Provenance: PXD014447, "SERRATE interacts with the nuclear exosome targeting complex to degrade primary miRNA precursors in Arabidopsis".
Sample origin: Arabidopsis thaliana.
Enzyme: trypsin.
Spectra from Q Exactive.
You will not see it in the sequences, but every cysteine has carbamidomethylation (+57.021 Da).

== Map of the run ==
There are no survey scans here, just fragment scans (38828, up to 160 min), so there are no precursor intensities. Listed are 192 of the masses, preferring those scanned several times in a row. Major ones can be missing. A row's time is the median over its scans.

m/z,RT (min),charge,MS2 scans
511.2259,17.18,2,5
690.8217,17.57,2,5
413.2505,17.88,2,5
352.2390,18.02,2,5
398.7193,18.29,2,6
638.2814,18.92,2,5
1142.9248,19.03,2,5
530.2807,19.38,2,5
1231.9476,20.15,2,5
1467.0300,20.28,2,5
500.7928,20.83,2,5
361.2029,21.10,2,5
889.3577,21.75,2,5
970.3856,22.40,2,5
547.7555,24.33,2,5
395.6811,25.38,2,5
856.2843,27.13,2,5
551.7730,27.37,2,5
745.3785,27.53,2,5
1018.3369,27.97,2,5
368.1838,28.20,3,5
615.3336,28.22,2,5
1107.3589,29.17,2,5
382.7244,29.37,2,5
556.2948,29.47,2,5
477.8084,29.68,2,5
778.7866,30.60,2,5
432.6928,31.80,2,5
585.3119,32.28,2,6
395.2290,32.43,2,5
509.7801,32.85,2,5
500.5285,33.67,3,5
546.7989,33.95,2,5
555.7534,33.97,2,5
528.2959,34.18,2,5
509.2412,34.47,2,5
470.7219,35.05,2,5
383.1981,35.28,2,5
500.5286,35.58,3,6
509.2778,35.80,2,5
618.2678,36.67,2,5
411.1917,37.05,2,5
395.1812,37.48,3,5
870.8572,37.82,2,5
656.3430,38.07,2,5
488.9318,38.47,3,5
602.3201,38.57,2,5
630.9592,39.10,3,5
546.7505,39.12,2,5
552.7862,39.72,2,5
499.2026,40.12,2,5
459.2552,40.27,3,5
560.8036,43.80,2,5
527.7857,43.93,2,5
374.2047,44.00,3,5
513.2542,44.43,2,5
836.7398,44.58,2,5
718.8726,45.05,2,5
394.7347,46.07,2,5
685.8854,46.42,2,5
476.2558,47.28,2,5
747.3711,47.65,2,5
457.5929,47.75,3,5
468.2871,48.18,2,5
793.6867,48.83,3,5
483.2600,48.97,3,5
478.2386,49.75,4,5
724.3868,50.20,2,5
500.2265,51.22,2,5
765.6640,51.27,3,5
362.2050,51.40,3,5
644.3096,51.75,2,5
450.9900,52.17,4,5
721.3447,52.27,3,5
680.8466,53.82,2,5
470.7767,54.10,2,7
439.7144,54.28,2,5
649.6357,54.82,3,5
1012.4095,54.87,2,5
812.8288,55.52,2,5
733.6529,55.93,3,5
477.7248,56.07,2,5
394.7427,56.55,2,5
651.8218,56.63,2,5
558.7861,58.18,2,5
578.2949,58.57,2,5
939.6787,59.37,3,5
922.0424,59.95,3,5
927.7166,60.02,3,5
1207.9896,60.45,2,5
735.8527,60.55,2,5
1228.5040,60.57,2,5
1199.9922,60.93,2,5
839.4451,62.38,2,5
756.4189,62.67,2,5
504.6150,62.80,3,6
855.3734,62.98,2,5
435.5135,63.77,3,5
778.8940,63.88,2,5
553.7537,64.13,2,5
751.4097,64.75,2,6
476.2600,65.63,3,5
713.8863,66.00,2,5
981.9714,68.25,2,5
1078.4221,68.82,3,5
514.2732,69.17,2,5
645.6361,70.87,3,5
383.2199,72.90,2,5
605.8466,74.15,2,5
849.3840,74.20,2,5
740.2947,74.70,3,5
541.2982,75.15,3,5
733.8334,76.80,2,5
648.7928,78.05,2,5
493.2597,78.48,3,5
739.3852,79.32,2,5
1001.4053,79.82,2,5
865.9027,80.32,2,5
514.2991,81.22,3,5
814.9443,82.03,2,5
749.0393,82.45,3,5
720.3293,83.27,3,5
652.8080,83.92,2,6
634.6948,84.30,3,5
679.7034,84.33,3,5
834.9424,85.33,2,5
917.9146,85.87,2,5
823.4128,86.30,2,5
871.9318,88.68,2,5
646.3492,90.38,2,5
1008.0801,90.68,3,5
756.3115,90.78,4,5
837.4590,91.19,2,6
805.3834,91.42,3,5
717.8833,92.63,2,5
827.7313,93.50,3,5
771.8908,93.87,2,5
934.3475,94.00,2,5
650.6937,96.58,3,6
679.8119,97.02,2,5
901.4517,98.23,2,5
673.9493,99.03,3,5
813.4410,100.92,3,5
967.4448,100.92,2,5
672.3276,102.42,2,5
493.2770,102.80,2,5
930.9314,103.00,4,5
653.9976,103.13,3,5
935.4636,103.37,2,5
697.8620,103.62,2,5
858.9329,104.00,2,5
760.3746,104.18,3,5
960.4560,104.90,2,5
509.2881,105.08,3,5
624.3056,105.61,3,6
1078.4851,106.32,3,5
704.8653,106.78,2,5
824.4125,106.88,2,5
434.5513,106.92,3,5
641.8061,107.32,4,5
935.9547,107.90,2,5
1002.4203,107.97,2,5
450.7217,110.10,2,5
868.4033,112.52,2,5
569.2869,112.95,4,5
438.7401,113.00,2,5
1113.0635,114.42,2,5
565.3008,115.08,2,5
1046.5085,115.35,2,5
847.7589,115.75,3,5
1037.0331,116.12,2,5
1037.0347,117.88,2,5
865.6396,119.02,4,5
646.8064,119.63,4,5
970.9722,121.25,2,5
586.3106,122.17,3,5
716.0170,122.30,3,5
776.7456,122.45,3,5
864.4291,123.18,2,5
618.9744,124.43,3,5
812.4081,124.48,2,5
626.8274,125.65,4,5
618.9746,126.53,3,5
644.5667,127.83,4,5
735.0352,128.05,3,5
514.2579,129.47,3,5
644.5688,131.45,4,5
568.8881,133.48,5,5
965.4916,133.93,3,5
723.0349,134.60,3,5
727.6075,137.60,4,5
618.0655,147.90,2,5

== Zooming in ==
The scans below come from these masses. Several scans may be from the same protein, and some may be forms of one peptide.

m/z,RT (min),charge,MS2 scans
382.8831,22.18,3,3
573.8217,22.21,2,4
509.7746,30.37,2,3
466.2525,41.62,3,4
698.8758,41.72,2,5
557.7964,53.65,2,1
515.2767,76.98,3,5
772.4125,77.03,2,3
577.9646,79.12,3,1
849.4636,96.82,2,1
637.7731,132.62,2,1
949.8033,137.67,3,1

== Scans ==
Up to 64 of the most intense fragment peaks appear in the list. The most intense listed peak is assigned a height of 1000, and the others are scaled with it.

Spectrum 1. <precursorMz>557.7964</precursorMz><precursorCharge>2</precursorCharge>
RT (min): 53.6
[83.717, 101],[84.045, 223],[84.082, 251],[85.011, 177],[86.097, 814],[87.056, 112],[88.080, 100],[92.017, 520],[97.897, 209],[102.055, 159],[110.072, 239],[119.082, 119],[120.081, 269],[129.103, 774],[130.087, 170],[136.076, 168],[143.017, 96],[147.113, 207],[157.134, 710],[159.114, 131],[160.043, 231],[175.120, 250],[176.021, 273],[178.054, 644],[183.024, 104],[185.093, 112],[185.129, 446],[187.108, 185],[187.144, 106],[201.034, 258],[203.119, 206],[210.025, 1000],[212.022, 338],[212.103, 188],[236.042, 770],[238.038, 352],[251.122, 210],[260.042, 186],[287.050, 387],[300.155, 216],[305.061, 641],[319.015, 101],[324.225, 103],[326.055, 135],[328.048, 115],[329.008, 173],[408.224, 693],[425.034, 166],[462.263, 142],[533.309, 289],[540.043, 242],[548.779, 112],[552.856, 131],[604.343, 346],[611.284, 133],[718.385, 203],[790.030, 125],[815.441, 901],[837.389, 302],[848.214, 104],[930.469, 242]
Best match: ALDPNAAVTSR
Probability: 0.99
From: Myosin-15 (XI-I, Q0WPU1)
What each peak is: 175.12 y1 +R, 462.26 y4 +VTS, 533.31 y5 +A, 604.34 y6 +A, 718.39 y7 +N, 815.44 y8 +P, 408.22 y8^2+, 930.47 y9 +D, 185.13 b2 +AL, 300.16 b3 +D, 157.13 a2, 86.10 immonium L/I, 87.06 immonium N

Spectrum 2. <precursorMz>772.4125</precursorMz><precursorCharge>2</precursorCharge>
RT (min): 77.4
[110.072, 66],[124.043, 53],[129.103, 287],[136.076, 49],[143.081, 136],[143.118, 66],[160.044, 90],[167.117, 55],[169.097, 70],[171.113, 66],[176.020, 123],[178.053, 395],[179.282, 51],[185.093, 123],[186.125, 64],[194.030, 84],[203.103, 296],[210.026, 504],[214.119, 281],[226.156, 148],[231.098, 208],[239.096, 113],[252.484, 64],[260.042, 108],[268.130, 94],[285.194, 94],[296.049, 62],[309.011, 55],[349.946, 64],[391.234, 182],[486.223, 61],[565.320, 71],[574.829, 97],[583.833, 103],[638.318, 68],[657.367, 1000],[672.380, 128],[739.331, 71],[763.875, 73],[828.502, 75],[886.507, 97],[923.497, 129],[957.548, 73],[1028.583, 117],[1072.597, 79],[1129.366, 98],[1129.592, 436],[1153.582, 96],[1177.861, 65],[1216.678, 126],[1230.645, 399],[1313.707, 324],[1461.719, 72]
Best match: TEPSTAEARPLPKF
Probability: 0.99
From: Transcription initiation factor TFIID subunit 2 (TAF2, Q8LPF0)
What each peak is: 391.23 y3 +PKF, 828.50 y7, 957.55 y8 +E, 1028.58 y9 +A, 565.32 y10^2+ +T, 1216.68 y11 +S, 1313.71 y12 +P, 657.37 y12^2+, 231.10 b2 +TE, 1153.58 b11, 203.10 a2

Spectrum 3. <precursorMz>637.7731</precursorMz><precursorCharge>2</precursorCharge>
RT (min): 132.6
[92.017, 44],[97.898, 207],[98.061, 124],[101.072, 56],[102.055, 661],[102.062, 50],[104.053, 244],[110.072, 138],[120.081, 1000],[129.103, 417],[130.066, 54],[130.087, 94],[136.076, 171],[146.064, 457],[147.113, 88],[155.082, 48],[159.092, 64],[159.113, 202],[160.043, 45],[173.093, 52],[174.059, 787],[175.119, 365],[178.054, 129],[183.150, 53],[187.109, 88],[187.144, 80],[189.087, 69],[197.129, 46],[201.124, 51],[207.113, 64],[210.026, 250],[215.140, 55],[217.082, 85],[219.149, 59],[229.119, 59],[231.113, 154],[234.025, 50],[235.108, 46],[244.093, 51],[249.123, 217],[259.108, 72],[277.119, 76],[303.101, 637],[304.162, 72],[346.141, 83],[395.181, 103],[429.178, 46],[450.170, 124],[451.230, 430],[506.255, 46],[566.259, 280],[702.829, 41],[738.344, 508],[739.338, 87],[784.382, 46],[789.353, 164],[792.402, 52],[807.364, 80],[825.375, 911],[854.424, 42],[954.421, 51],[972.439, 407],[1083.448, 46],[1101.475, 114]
Best match: (ac)-MEFSTADFER
Probability: 0.99
From: Mitochondrial import receptor subunit TOM20-2 (TOM20-2, P82873)
What each peak is: 175.12 y1 +R, 304.16 y2 +E, 451.23 y3 +F, 566.26 y4 +D, 738.34 y6 +TA, 825.38 y7 +S, 972.44 y8 +F, 174.06 b1 +(ac)-M, 303.10 b2 +E, 450.17 b3 +F, 807.36 y7-H2O, 146.06 a1, 155.08 TA-H2O internal, 173.09 TA internal, 189.09 ST internal, 207.11 FS-CO internal, 235.11 FS internal, 249.12 EF-CO internal, 259.11 EF-H2O internal, 277.12 EF internal, 102.06 immonium E, 104.05 immonium M, 120.08 immonium F

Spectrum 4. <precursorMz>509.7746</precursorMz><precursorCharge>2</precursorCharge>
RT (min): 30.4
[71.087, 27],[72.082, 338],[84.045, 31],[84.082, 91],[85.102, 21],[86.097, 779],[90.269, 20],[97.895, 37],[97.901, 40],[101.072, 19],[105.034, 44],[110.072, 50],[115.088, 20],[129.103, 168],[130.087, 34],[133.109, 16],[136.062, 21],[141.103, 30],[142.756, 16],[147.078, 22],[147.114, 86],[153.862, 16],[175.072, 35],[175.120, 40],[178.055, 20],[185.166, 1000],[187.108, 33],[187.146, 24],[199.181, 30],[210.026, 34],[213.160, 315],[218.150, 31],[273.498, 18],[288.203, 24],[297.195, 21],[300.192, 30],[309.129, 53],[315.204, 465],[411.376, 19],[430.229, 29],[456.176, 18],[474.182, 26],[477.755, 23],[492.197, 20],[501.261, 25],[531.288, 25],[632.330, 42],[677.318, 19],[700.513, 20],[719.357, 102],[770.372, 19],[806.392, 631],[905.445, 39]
Best match: LVSSTTDPAK
Probability: 0.99
From: Transcription initiation factor TFIID subunit 2 (TAF2, Q8LPF0)
What each peak is: 147.11 y1 +K, 218.15 y2 +A, 315.20 y3 +P, 430.23 y4 +D, 531.29 y5 +T, 632.33 y6 +T, 719.36 y7 +S, 806.39 y8 +S, 213.16 b2 +LV, 300.19 b3 +S, 129.10 y1-H2O, 130.09 y1-NH3, 297.20 y3-H2O, 185.17 a2, 501.26 precursor-NH3^2+, 147.08 SS-CO internal, 175.07 SS internal, 187.11 VS internal, 72.08 immonium V, 84.08 immonium K-NH3, 86.10 immonium L/I

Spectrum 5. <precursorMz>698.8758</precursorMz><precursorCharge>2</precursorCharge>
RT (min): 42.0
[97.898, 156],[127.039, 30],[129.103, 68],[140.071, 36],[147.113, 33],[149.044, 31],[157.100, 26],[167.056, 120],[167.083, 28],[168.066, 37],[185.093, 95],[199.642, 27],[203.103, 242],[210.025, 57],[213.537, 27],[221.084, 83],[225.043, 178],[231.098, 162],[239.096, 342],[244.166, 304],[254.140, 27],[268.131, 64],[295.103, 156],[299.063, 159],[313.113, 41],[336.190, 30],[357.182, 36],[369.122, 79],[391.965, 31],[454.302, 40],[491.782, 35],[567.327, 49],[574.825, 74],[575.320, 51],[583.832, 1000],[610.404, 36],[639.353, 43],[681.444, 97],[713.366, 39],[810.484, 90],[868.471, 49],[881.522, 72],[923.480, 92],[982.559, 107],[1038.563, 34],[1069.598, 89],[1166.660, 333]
Against scan 2, the neutral mass is about 147.07 Da lighter. Shared peaks include scan 2's b2. Moved by the same mass, divided by the ion's charge: that scan's y3 to 244.17 (y2 here), y7 to 681.44 (y6 here), y8 to 810.48 (y7 here), y9 to 881.52 (y8 here), y10^2+ to 491.78 (y9^2+ here).
Best match: TEPSTAEARPLPK
Probability: 0.99
From: Transcription initiation factor TFIID subunit 2 (TAF2, Q8LPF0)
What each peak is: 147.11 y1 +K, 244.17 y2 +P, 454.30 y4 +PL, 610.40 y5 +R, 681.44 y6 +A, 810.48 y7 +E, 881.52 y8 +A, 982.56 y9 +T, 491.78 y9^2+, 1069.60 y10 +S, 1166.66 y11 +P, 583.83 y11^2+, 231.10 b2 +TE, 129.10 y1-H2O, 574.83 y11-H2O^2+, 575.32 y11-NH3^2+, 639.35 y12-H2O^2+, 203.10 a2, 167.08 PS-H2O internal, 185.09 PS internal

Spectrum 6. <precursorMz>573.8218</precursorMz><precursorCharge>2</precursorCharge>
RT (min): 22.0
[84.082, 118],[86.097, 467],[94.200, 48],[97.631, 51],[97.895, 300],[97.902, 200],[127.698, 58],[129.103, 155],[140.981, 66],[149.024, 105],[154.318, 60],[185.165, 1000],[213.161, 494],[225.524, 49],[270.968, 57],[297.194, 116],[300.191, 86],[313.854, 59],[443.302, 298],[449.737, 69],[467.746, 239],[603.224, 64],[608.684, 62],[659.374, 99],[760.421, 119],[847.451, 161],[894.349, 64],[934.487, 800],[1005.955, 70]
Against scan 4, the neutral mass is about 128.09 Da heavier. Shared peaks include scan 4's b2 and b3. Moved by the same mass: scan 4's y3 to 443.30 (y4 here), y5 to 659.37 (y6 here), y6 to 760.42 (y7 here), y7 to 847.45 (y8 here), y8 to 934.49 (y9 here).
Best match: LVSSTTDPAKK
Probability: 0.99
From: Transcription initiation factor TFIID subunit 2 (TAF2, Q8LPF0)
What each peak is: 443.30 y4, 659.37 y6 +TD, 760.42 y7 +T, 847.45 y8 +S, 934.49 y9 +S, 467.75 y9^2+, 213.16 b2 +LV, 300.19 b3 +S, 129.10 y1-H2O, 185.17 a2, 297.19 PAK internal, 84.08 immonium K-NH3, 86.10 immonium L/I

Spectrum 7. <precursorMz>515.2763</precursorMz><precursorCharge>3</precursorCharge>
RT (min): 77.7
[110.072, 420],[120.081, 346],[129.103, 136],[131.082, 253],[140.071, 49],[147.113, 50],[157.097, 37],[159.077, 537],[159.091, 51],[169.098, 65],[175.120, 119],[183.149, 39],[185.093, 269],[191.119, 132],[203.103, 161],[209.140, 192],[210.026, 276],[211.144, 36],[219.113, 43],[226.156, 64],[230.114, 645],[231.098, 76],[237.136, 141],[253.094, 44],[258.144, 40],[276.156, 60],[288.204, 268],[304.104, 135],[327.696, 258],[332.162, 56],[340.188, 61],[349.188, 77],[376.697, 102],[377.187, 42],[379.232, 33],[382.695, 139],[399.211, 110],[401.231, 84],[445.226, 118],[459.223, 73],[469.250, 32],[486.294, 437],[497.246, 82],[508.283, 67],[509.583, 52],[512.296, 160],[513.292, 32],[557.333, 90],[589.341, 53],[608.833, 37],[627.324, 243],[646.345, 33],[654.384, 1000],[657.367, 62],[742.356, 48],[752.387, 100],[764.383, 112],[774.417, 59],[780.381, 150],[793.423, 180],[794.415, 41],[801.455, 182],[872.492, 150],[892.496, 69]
Best match: no peptide assigned

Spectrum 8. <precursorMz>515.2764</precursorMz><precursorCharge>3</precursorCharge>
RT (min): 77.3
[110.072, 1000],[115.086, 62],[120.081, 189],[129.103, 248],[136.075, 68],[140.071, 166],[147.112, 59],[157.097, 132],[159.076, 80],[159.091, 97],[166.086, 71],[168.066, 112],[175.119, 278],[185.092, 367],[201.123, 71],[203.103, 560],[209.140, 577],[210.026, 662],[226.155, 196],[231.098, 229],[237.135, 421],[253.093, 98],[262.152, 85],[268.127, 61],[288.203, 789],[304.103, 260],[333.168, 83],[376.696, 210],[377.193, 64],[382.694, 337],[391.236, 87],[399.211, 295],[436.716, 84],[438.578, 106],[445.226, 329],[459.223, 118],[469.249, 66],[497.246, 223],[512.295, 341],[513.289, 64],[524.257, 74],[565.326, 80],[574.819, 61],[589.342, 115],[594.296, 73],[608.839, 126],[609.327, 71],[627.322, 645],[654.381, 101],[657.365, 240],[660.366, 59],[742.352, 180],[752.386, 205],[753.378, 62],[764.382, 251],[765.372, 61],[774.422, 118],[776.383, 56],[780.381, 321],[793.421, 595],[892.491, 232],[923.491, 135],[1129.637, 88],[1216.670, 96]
Same neutral mass as scan 2, at another charge and at about the same time. Recurring here: that scan's b2, y3, y10^2+, y11 and y12^2+.
Best match: TEPSTAEARPLPKF
Probability: 0.65
From: Transcription initiation factor TFIID subunit 2 (TAF2, Q8LPF0), if the peptide is right
What each peak is: 166.09 y1 +F, 391.24 y3 +PK, 1129.64 y10, 565.33 y10^2+, 1216.67 y11 +S, 608.84 y11^2+, 657.37 y12^2+ +P, 438.58 y12^3+, 231.10 b2 +TE, 203.10 a2, 120.08 immonium F

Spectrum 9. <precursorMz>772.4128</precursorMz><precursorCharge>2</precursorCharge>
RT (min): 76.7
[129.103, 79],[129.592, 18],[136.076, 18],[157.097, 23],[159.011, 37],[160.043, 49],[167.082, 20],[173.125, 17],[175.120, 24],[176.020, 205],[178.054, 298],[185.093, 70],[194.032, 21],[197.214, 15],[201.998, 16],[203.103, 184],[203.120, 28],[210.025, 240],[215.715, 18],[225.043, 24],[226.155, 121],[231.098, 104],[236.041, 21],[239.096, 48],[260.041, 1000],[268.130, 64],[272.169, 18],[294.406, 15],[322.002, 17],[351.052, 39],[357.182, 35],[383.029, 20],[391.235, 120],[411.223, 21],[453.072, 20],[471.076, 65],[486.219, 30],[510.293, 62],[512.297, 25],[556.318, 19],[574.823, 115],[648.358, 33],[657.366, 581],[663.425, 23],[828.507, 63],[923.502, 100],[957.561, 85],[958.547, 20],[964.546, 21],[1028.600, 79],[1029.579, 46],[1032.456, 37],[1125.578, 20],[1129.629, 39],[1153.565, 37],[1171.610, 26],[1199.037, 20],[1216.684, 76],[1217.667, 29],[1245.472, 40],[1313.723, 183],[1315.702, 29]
Same precursor as scan 2. Recurring here: scan 2's b11, y3, y7, y8, y9, y11, y12 and y12^2+.
Best match: TEPSTAEARPLPKF
Probability: 0.99
From: Transcription initiation factor TFIID subunit 2 (TAF2, Q8LPF0)
What each peak is: 391.24 y3 +PKF, 828.51 y7, 957.56 y8 +E, 1028.60 y9 +A, 1129.63 y10 +T, 1216.68 y11 +S, 1313.72 y12 +P, 657.37 y12^2+, 231.10 b2 +TE, 1153.57 b11, 556.32 y10-H2O^2+, 648.36 y12-H2O^2+, 203.10 a2, 486.22 PSTAE internal

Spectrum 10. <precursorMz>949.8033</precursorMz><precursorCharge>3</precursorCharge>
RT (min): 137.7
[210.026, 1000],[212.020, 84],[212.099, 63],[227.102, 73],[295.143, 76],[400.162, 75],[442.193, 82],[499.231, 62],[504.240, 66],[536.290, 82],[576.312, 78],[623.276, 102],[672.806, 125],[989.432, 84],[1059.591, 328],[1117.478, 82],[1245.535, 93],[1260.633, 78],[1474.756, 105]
Best match: ATDDDRSVEQQVLESNPLLEAFGNAK selected as M+1
Probability: 0.90
From: Myosin-15 (XI-I, Q0WPU1)
What each peak is: 536.29 y5, 1059.59 y10, 1260.63 y12 +SN, 989.43 b9, 1117.48 b10 +Q, 1245.54 b11 +Q, 623.28 b11^2+, 672.81 b12^2+ +V

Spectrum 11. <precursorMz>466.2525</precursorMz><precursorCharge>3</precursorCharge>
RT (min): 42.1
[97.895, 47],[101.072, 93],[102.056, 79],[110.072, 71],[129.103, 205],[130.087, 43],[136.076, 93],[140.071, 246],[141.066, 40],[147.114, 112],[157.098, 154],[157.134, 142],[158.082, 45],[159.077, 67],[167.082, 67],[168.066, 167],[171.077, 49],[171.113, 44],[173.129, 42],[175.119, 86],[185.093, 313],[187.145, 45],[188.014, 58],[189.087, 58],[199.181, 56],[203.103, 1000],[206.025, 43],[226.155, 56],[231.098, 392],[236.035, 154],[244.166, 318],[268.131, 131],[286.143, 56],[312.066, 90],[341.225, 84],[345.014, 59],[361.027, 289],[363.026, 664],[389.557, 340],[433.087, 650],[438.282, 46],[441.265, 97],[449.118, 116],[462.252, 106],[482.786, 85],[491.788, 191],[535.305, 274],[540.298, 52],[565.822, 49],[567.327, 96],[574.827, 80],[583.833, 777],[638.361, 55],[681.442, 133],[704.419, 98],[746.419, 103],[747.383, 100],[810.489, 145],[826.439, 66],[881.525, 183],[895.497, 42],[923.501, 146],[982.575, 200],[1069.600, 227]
The same neutral mass as scan 5, at another charge and at about the same time. The peaks in common include that scan's y2, y6, y7, y8, y9, y9^2+, y10 and y11^2+.
Best match: TEPSTAEARPLPK
Probability: 0.99
From: Transcription initiation factor TFIID subunit 2 (TAF2, Q8LPF0)
What each peak is: 147.11 y1 +K, 244.17 y2 +P, 681.44 y6, 341.23 y6^2+, 810.49 y7 +E, 881.53 y8 +A, 441.27 y8^2+, 982.58 y9 +T, 491.79 y9^2+, 1069.60 y10 +S, 535.31 y10^2+, 583.83 y11^2+ +P, 389.56 y11^3+, 231.10 b2 +TE, 129.10 y1-H2O, 130.09 y1-NH3, 226.16 y2-H2O, 482.79 y9-H2O^2+, 574.83 y11-H2O^2+, 203.10 a2, 157.10 PS-CO internal, 167.08 PS-H2O internal, 171.08 ST-H2O internal, 185.09 PS internal, 189.09 ST internal, 268.13 PST-H2O internal, 286.14 PST internal, 438.28 ARPL internal, 102.06 immonium E

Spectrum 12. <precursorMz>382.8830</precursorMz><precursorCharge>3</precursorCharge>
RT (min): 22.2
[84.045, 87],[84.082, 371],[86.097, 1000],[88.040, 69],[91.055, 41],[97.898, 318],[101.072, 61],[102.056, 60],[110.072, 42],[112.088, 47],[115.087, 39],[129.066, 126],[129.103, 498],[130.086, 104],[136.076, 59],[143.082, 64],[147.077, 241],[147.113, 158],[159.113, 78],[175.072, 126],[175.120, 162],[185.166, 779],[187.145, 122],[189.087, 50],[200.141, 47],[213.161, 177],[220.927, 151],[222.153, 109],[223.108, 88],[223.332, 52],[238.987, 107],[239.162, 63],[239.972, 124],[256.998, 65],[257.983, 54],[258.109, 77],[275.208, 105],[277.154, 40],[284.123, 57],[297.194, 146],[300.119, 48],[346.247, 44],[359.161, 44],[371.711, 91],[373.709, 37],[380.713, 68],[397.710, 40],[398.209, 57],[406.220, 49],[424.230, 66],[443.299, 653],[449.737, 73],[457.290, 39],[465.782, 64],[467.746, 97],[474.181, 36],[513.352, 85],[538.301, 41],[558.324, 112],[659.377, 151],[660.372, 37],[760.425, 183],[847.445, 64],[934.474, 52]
Same neutral mass as scan 6, in a different charge state and at about the same time. The peaks in common include scan 6's b2, y4, y6, y7, y8, y9 and y9^2+.
Best match: LVSSTTDPAKK
Probability: 0.99
From: Transcription initiation factor TFIID subunit 2 (TAF2, Q8LPF0)
What each peak is: 147.11 y1 +K, 275.21 y2 +K, 346.25 y3 +A, 443.30 y4 +P, 222.15 y4^2+, 558.32 y5 +D, 659.38 y6 +T, 760.43 y7 +T, 380.71 y7^2+, 847.45 y8 +S, 424.23 y8^2+, 934.47 y9 +S, 467.75 y9^2+, 213.16 b2 +LV, 129.10 y1-H2O, 130.09 y1-NH3, 371.71 y7-H2O^2+, 185.17 a2, 147.08 SS-CO internal, 175.07 SS internal, 189.09 ST internal, 200.14 AK internal, 284.12 DPA internal, 297.19 PAK internal, 84.08 immonium K-NH3, 86.10 immonium L/I, 88.04 immonium D

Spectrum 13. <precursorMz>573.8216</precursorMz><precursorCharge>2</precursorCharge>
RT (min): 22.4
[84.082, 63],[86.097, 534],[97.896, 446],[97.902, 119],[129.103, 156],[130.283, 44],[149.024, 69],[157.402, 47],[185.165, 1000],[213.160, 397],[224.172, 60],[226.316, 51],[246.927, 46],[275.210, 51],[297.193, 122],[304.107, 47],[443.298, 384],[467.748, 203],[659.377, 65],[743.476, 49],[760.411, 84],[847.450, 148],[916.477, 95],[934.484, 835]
The same precursor as scan 6 and at about the same time. Recurring here: that scan's b2, y4, y6, y7, y8, y9 and y9^2+.
Best match: LVSSTTDPAKK
Probability: 0.99
From: Transcription initiation factor TFIID subunit 2 (TAF2, Q8LPF0)
What each peak is: 275.21 y2 +KK, 443.30 y4 +PA, 659.38 y6 +TD, 760.41 y7 +T, 847.45 y8 +S, 934.48 y9 +S, 467.75 y9^2+, 213.16 b2 +LV, 129.10 y1-H2O, 916.48 y9-H2O, 185.17 a2, 297.19 PAK internal, 84.08 immonium K-NH3, 86.10 immonium L/I

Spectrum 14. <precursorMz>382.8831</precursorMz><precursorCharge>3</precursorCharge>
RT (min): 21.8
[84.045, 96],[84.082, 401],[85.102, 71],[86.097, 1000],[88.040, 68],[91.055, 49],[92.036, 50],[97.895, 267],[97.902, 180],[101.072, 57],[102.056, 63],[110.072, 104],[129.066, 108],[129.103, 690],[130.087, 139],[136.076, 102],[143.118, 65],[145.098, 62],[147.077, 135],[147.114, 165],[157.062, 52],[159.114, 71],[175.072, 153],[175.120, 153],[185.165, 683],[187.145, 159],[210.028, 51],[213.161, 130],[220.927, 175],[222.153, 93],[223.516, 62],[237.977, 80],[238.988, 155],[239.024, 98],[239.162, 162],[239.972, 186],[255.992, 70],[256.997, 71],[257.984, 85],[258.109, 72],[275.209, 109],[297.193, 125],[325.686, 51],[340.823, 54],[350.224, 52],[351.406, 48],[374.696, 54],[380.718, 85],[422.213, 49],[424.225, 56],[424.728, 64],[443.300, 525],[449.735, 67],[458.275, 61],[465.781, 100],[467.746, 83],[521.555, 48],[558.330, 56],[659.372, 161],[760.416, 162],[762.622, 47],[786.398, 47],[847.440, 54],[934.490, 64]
The same precursor as scan 12 and at about the same time. Recurring here: that scan's y5, y6, y7, y7^2+, y8, y8^2+, y9 and y9^2+.
Best match: LVSSTTDPAKK
Probability: 0.99
From: Transcription initiation factor TFIID subunit 2 (TAF2, Q8LPF0)
What each peak is: 147.11 y1 +K, 275.21 y2 +K, 443.30 y4 +PA, 222.15 y4^2+, 558.33 y5 +D, 659.37 y6 +T, 760.42 y7 +T, 380.72 y7^2+, 847.44 y8 +S, 424.23 y8^2+, 934.49 y9 +S, 467.75 y9^2+, 213.16 b2 +LV, 129.10 y1-H2O, 130.09 y1-NH3, 185.17 a2, 147.08 SS-CO internal, 157.06 SS-H2O internal, 175.07 SS internal, 297.19 PAK internal, 84.08 immonium K-NH3, 86.10 immonium L/I, 88.04 immonium D

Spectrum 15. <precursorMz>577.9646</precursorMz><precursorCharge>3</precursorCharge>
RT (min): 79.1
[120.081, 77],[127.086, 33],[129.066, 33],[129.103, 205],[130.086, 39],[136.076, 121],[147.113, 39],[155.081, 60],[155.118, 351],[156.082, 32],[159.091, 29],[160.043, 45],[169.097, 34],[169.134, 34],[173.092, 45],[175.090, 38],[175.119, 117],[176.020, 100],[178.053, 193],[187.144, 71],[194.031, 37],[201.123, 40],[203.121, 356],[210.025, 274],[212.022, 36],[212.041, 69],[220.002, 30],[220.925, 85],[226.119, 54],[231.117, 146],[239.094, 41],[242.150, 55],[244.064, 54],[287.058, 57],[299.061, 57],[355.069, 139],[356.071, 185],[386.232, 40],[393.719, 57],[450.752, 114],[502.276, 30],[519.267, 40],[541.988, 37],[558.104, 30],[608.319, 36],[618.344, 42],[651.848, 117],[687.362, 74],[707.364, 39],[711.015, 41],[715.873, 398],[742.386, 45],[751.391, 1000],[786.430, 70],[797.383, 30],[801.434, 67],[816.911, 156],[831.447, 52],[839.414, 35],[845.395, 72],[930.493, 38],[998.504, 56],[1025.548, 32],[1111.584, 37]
Best match: VMAGASSLDEIRQAQR
Probability: 0.99
From: Chalcone synthase (CHS, P13114)
What each peak is: 175.12 y1 +R, 502.28 y4 +QAQ, 386.23 y6^2+ +IR, 450.75 y7^2+ +E, 651.85 y11^2+, 687.36 y12^2+ +A, 715.87 y13^2+ +G, 751.39 y14^2+ +A, 816.91 y15^2+ +M, 231.12 b2 +VM, 998.50 y8-NH3, 1111.58 y9-NH3, 707.36 y13-NH3^2+, 742.39 y14-H2O^2+, 203.12 a2, 129.07 AG internal, 201.12 SL internal

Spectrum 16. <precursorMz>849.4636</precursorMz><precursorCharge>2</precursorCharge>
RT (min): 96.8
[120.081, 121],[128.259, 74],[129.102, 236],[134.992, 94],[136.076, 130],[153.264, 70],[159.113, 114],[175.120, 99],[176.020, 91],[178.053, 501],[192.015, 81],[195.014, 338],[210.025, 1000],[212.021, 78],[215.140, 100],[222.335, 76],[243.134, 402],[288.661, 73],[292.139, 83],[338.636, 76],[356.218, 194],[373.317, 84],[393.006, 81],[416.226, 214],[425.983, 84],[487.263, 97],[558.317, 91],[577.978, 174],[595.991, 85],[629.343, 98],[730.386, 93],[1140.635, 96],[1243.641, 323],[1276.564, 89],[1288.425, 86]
Best match: IEIVGTNLQTAAAPSGR
Probability: 0.90
What each peak is: 175.12 y1 +R, 416.23 y4 +PSG, 487.26 y5 +A, 629.34 y7 +AA, 730.39 y8 +T, 1243.64 y13, 243.13 b2 +IE, 356.22 b3 +I, 1140.64 b11, 215.14 a2

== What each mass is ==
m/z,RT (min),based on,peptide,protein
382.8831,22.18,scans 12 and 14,LVSSTTDPAKK,TAF2
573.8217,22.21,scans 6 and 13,LVSSTTDPAKK,TAF2
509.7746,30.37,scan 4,LVSSTTDPAK,TAF2
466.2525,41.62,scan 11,TEPSTAEARPLPK,TAF2
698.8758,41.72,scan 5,TEPSTAEARPLPK,TAF2
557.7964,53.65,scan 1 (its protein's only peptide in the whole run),ALDPNAAVTSR,XI-I (rests on one peptide)
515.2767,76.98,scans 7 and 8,TEPSTAEARPLPKF (uncertain),"TAF2, if the peptide is right"
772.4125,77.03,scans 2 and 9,TEPSTAEARPLPKF,TAF2
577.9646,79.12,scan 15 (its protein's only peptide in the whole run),VMAGASSLDEIRQAQR,CHS (rests on one peptide)
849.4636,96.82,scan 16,IEIVGTNLQTAAAPSGR,-
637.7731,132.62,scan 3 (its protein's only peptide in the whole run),(ac)-MEFSTADFER,TOM20-2 (rests on one peptide)
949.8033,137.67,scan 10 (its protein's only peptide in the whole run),ATDDDRSVEQQVLESNPLLEAFGNAK selected as M+1,XI-I (rests on one peptide)

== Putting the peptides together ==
- Scans 1 and 10: 2 peptides of Myosin-15 (XI-I, Q0WPU1). These scans cover residues 185-210 and 391-401 of its 1522 residues.
- Scans 2, 4, 5, 6, 9, 11, 12, 13 and 14: 4 peptides of Transcription initiation factor TFIID subunit 2 (TAF2, Q8LPF0). These scans cover residues 1329-1339 and 1365-1378 of its 1390 residues. Scan 8 may belong here too.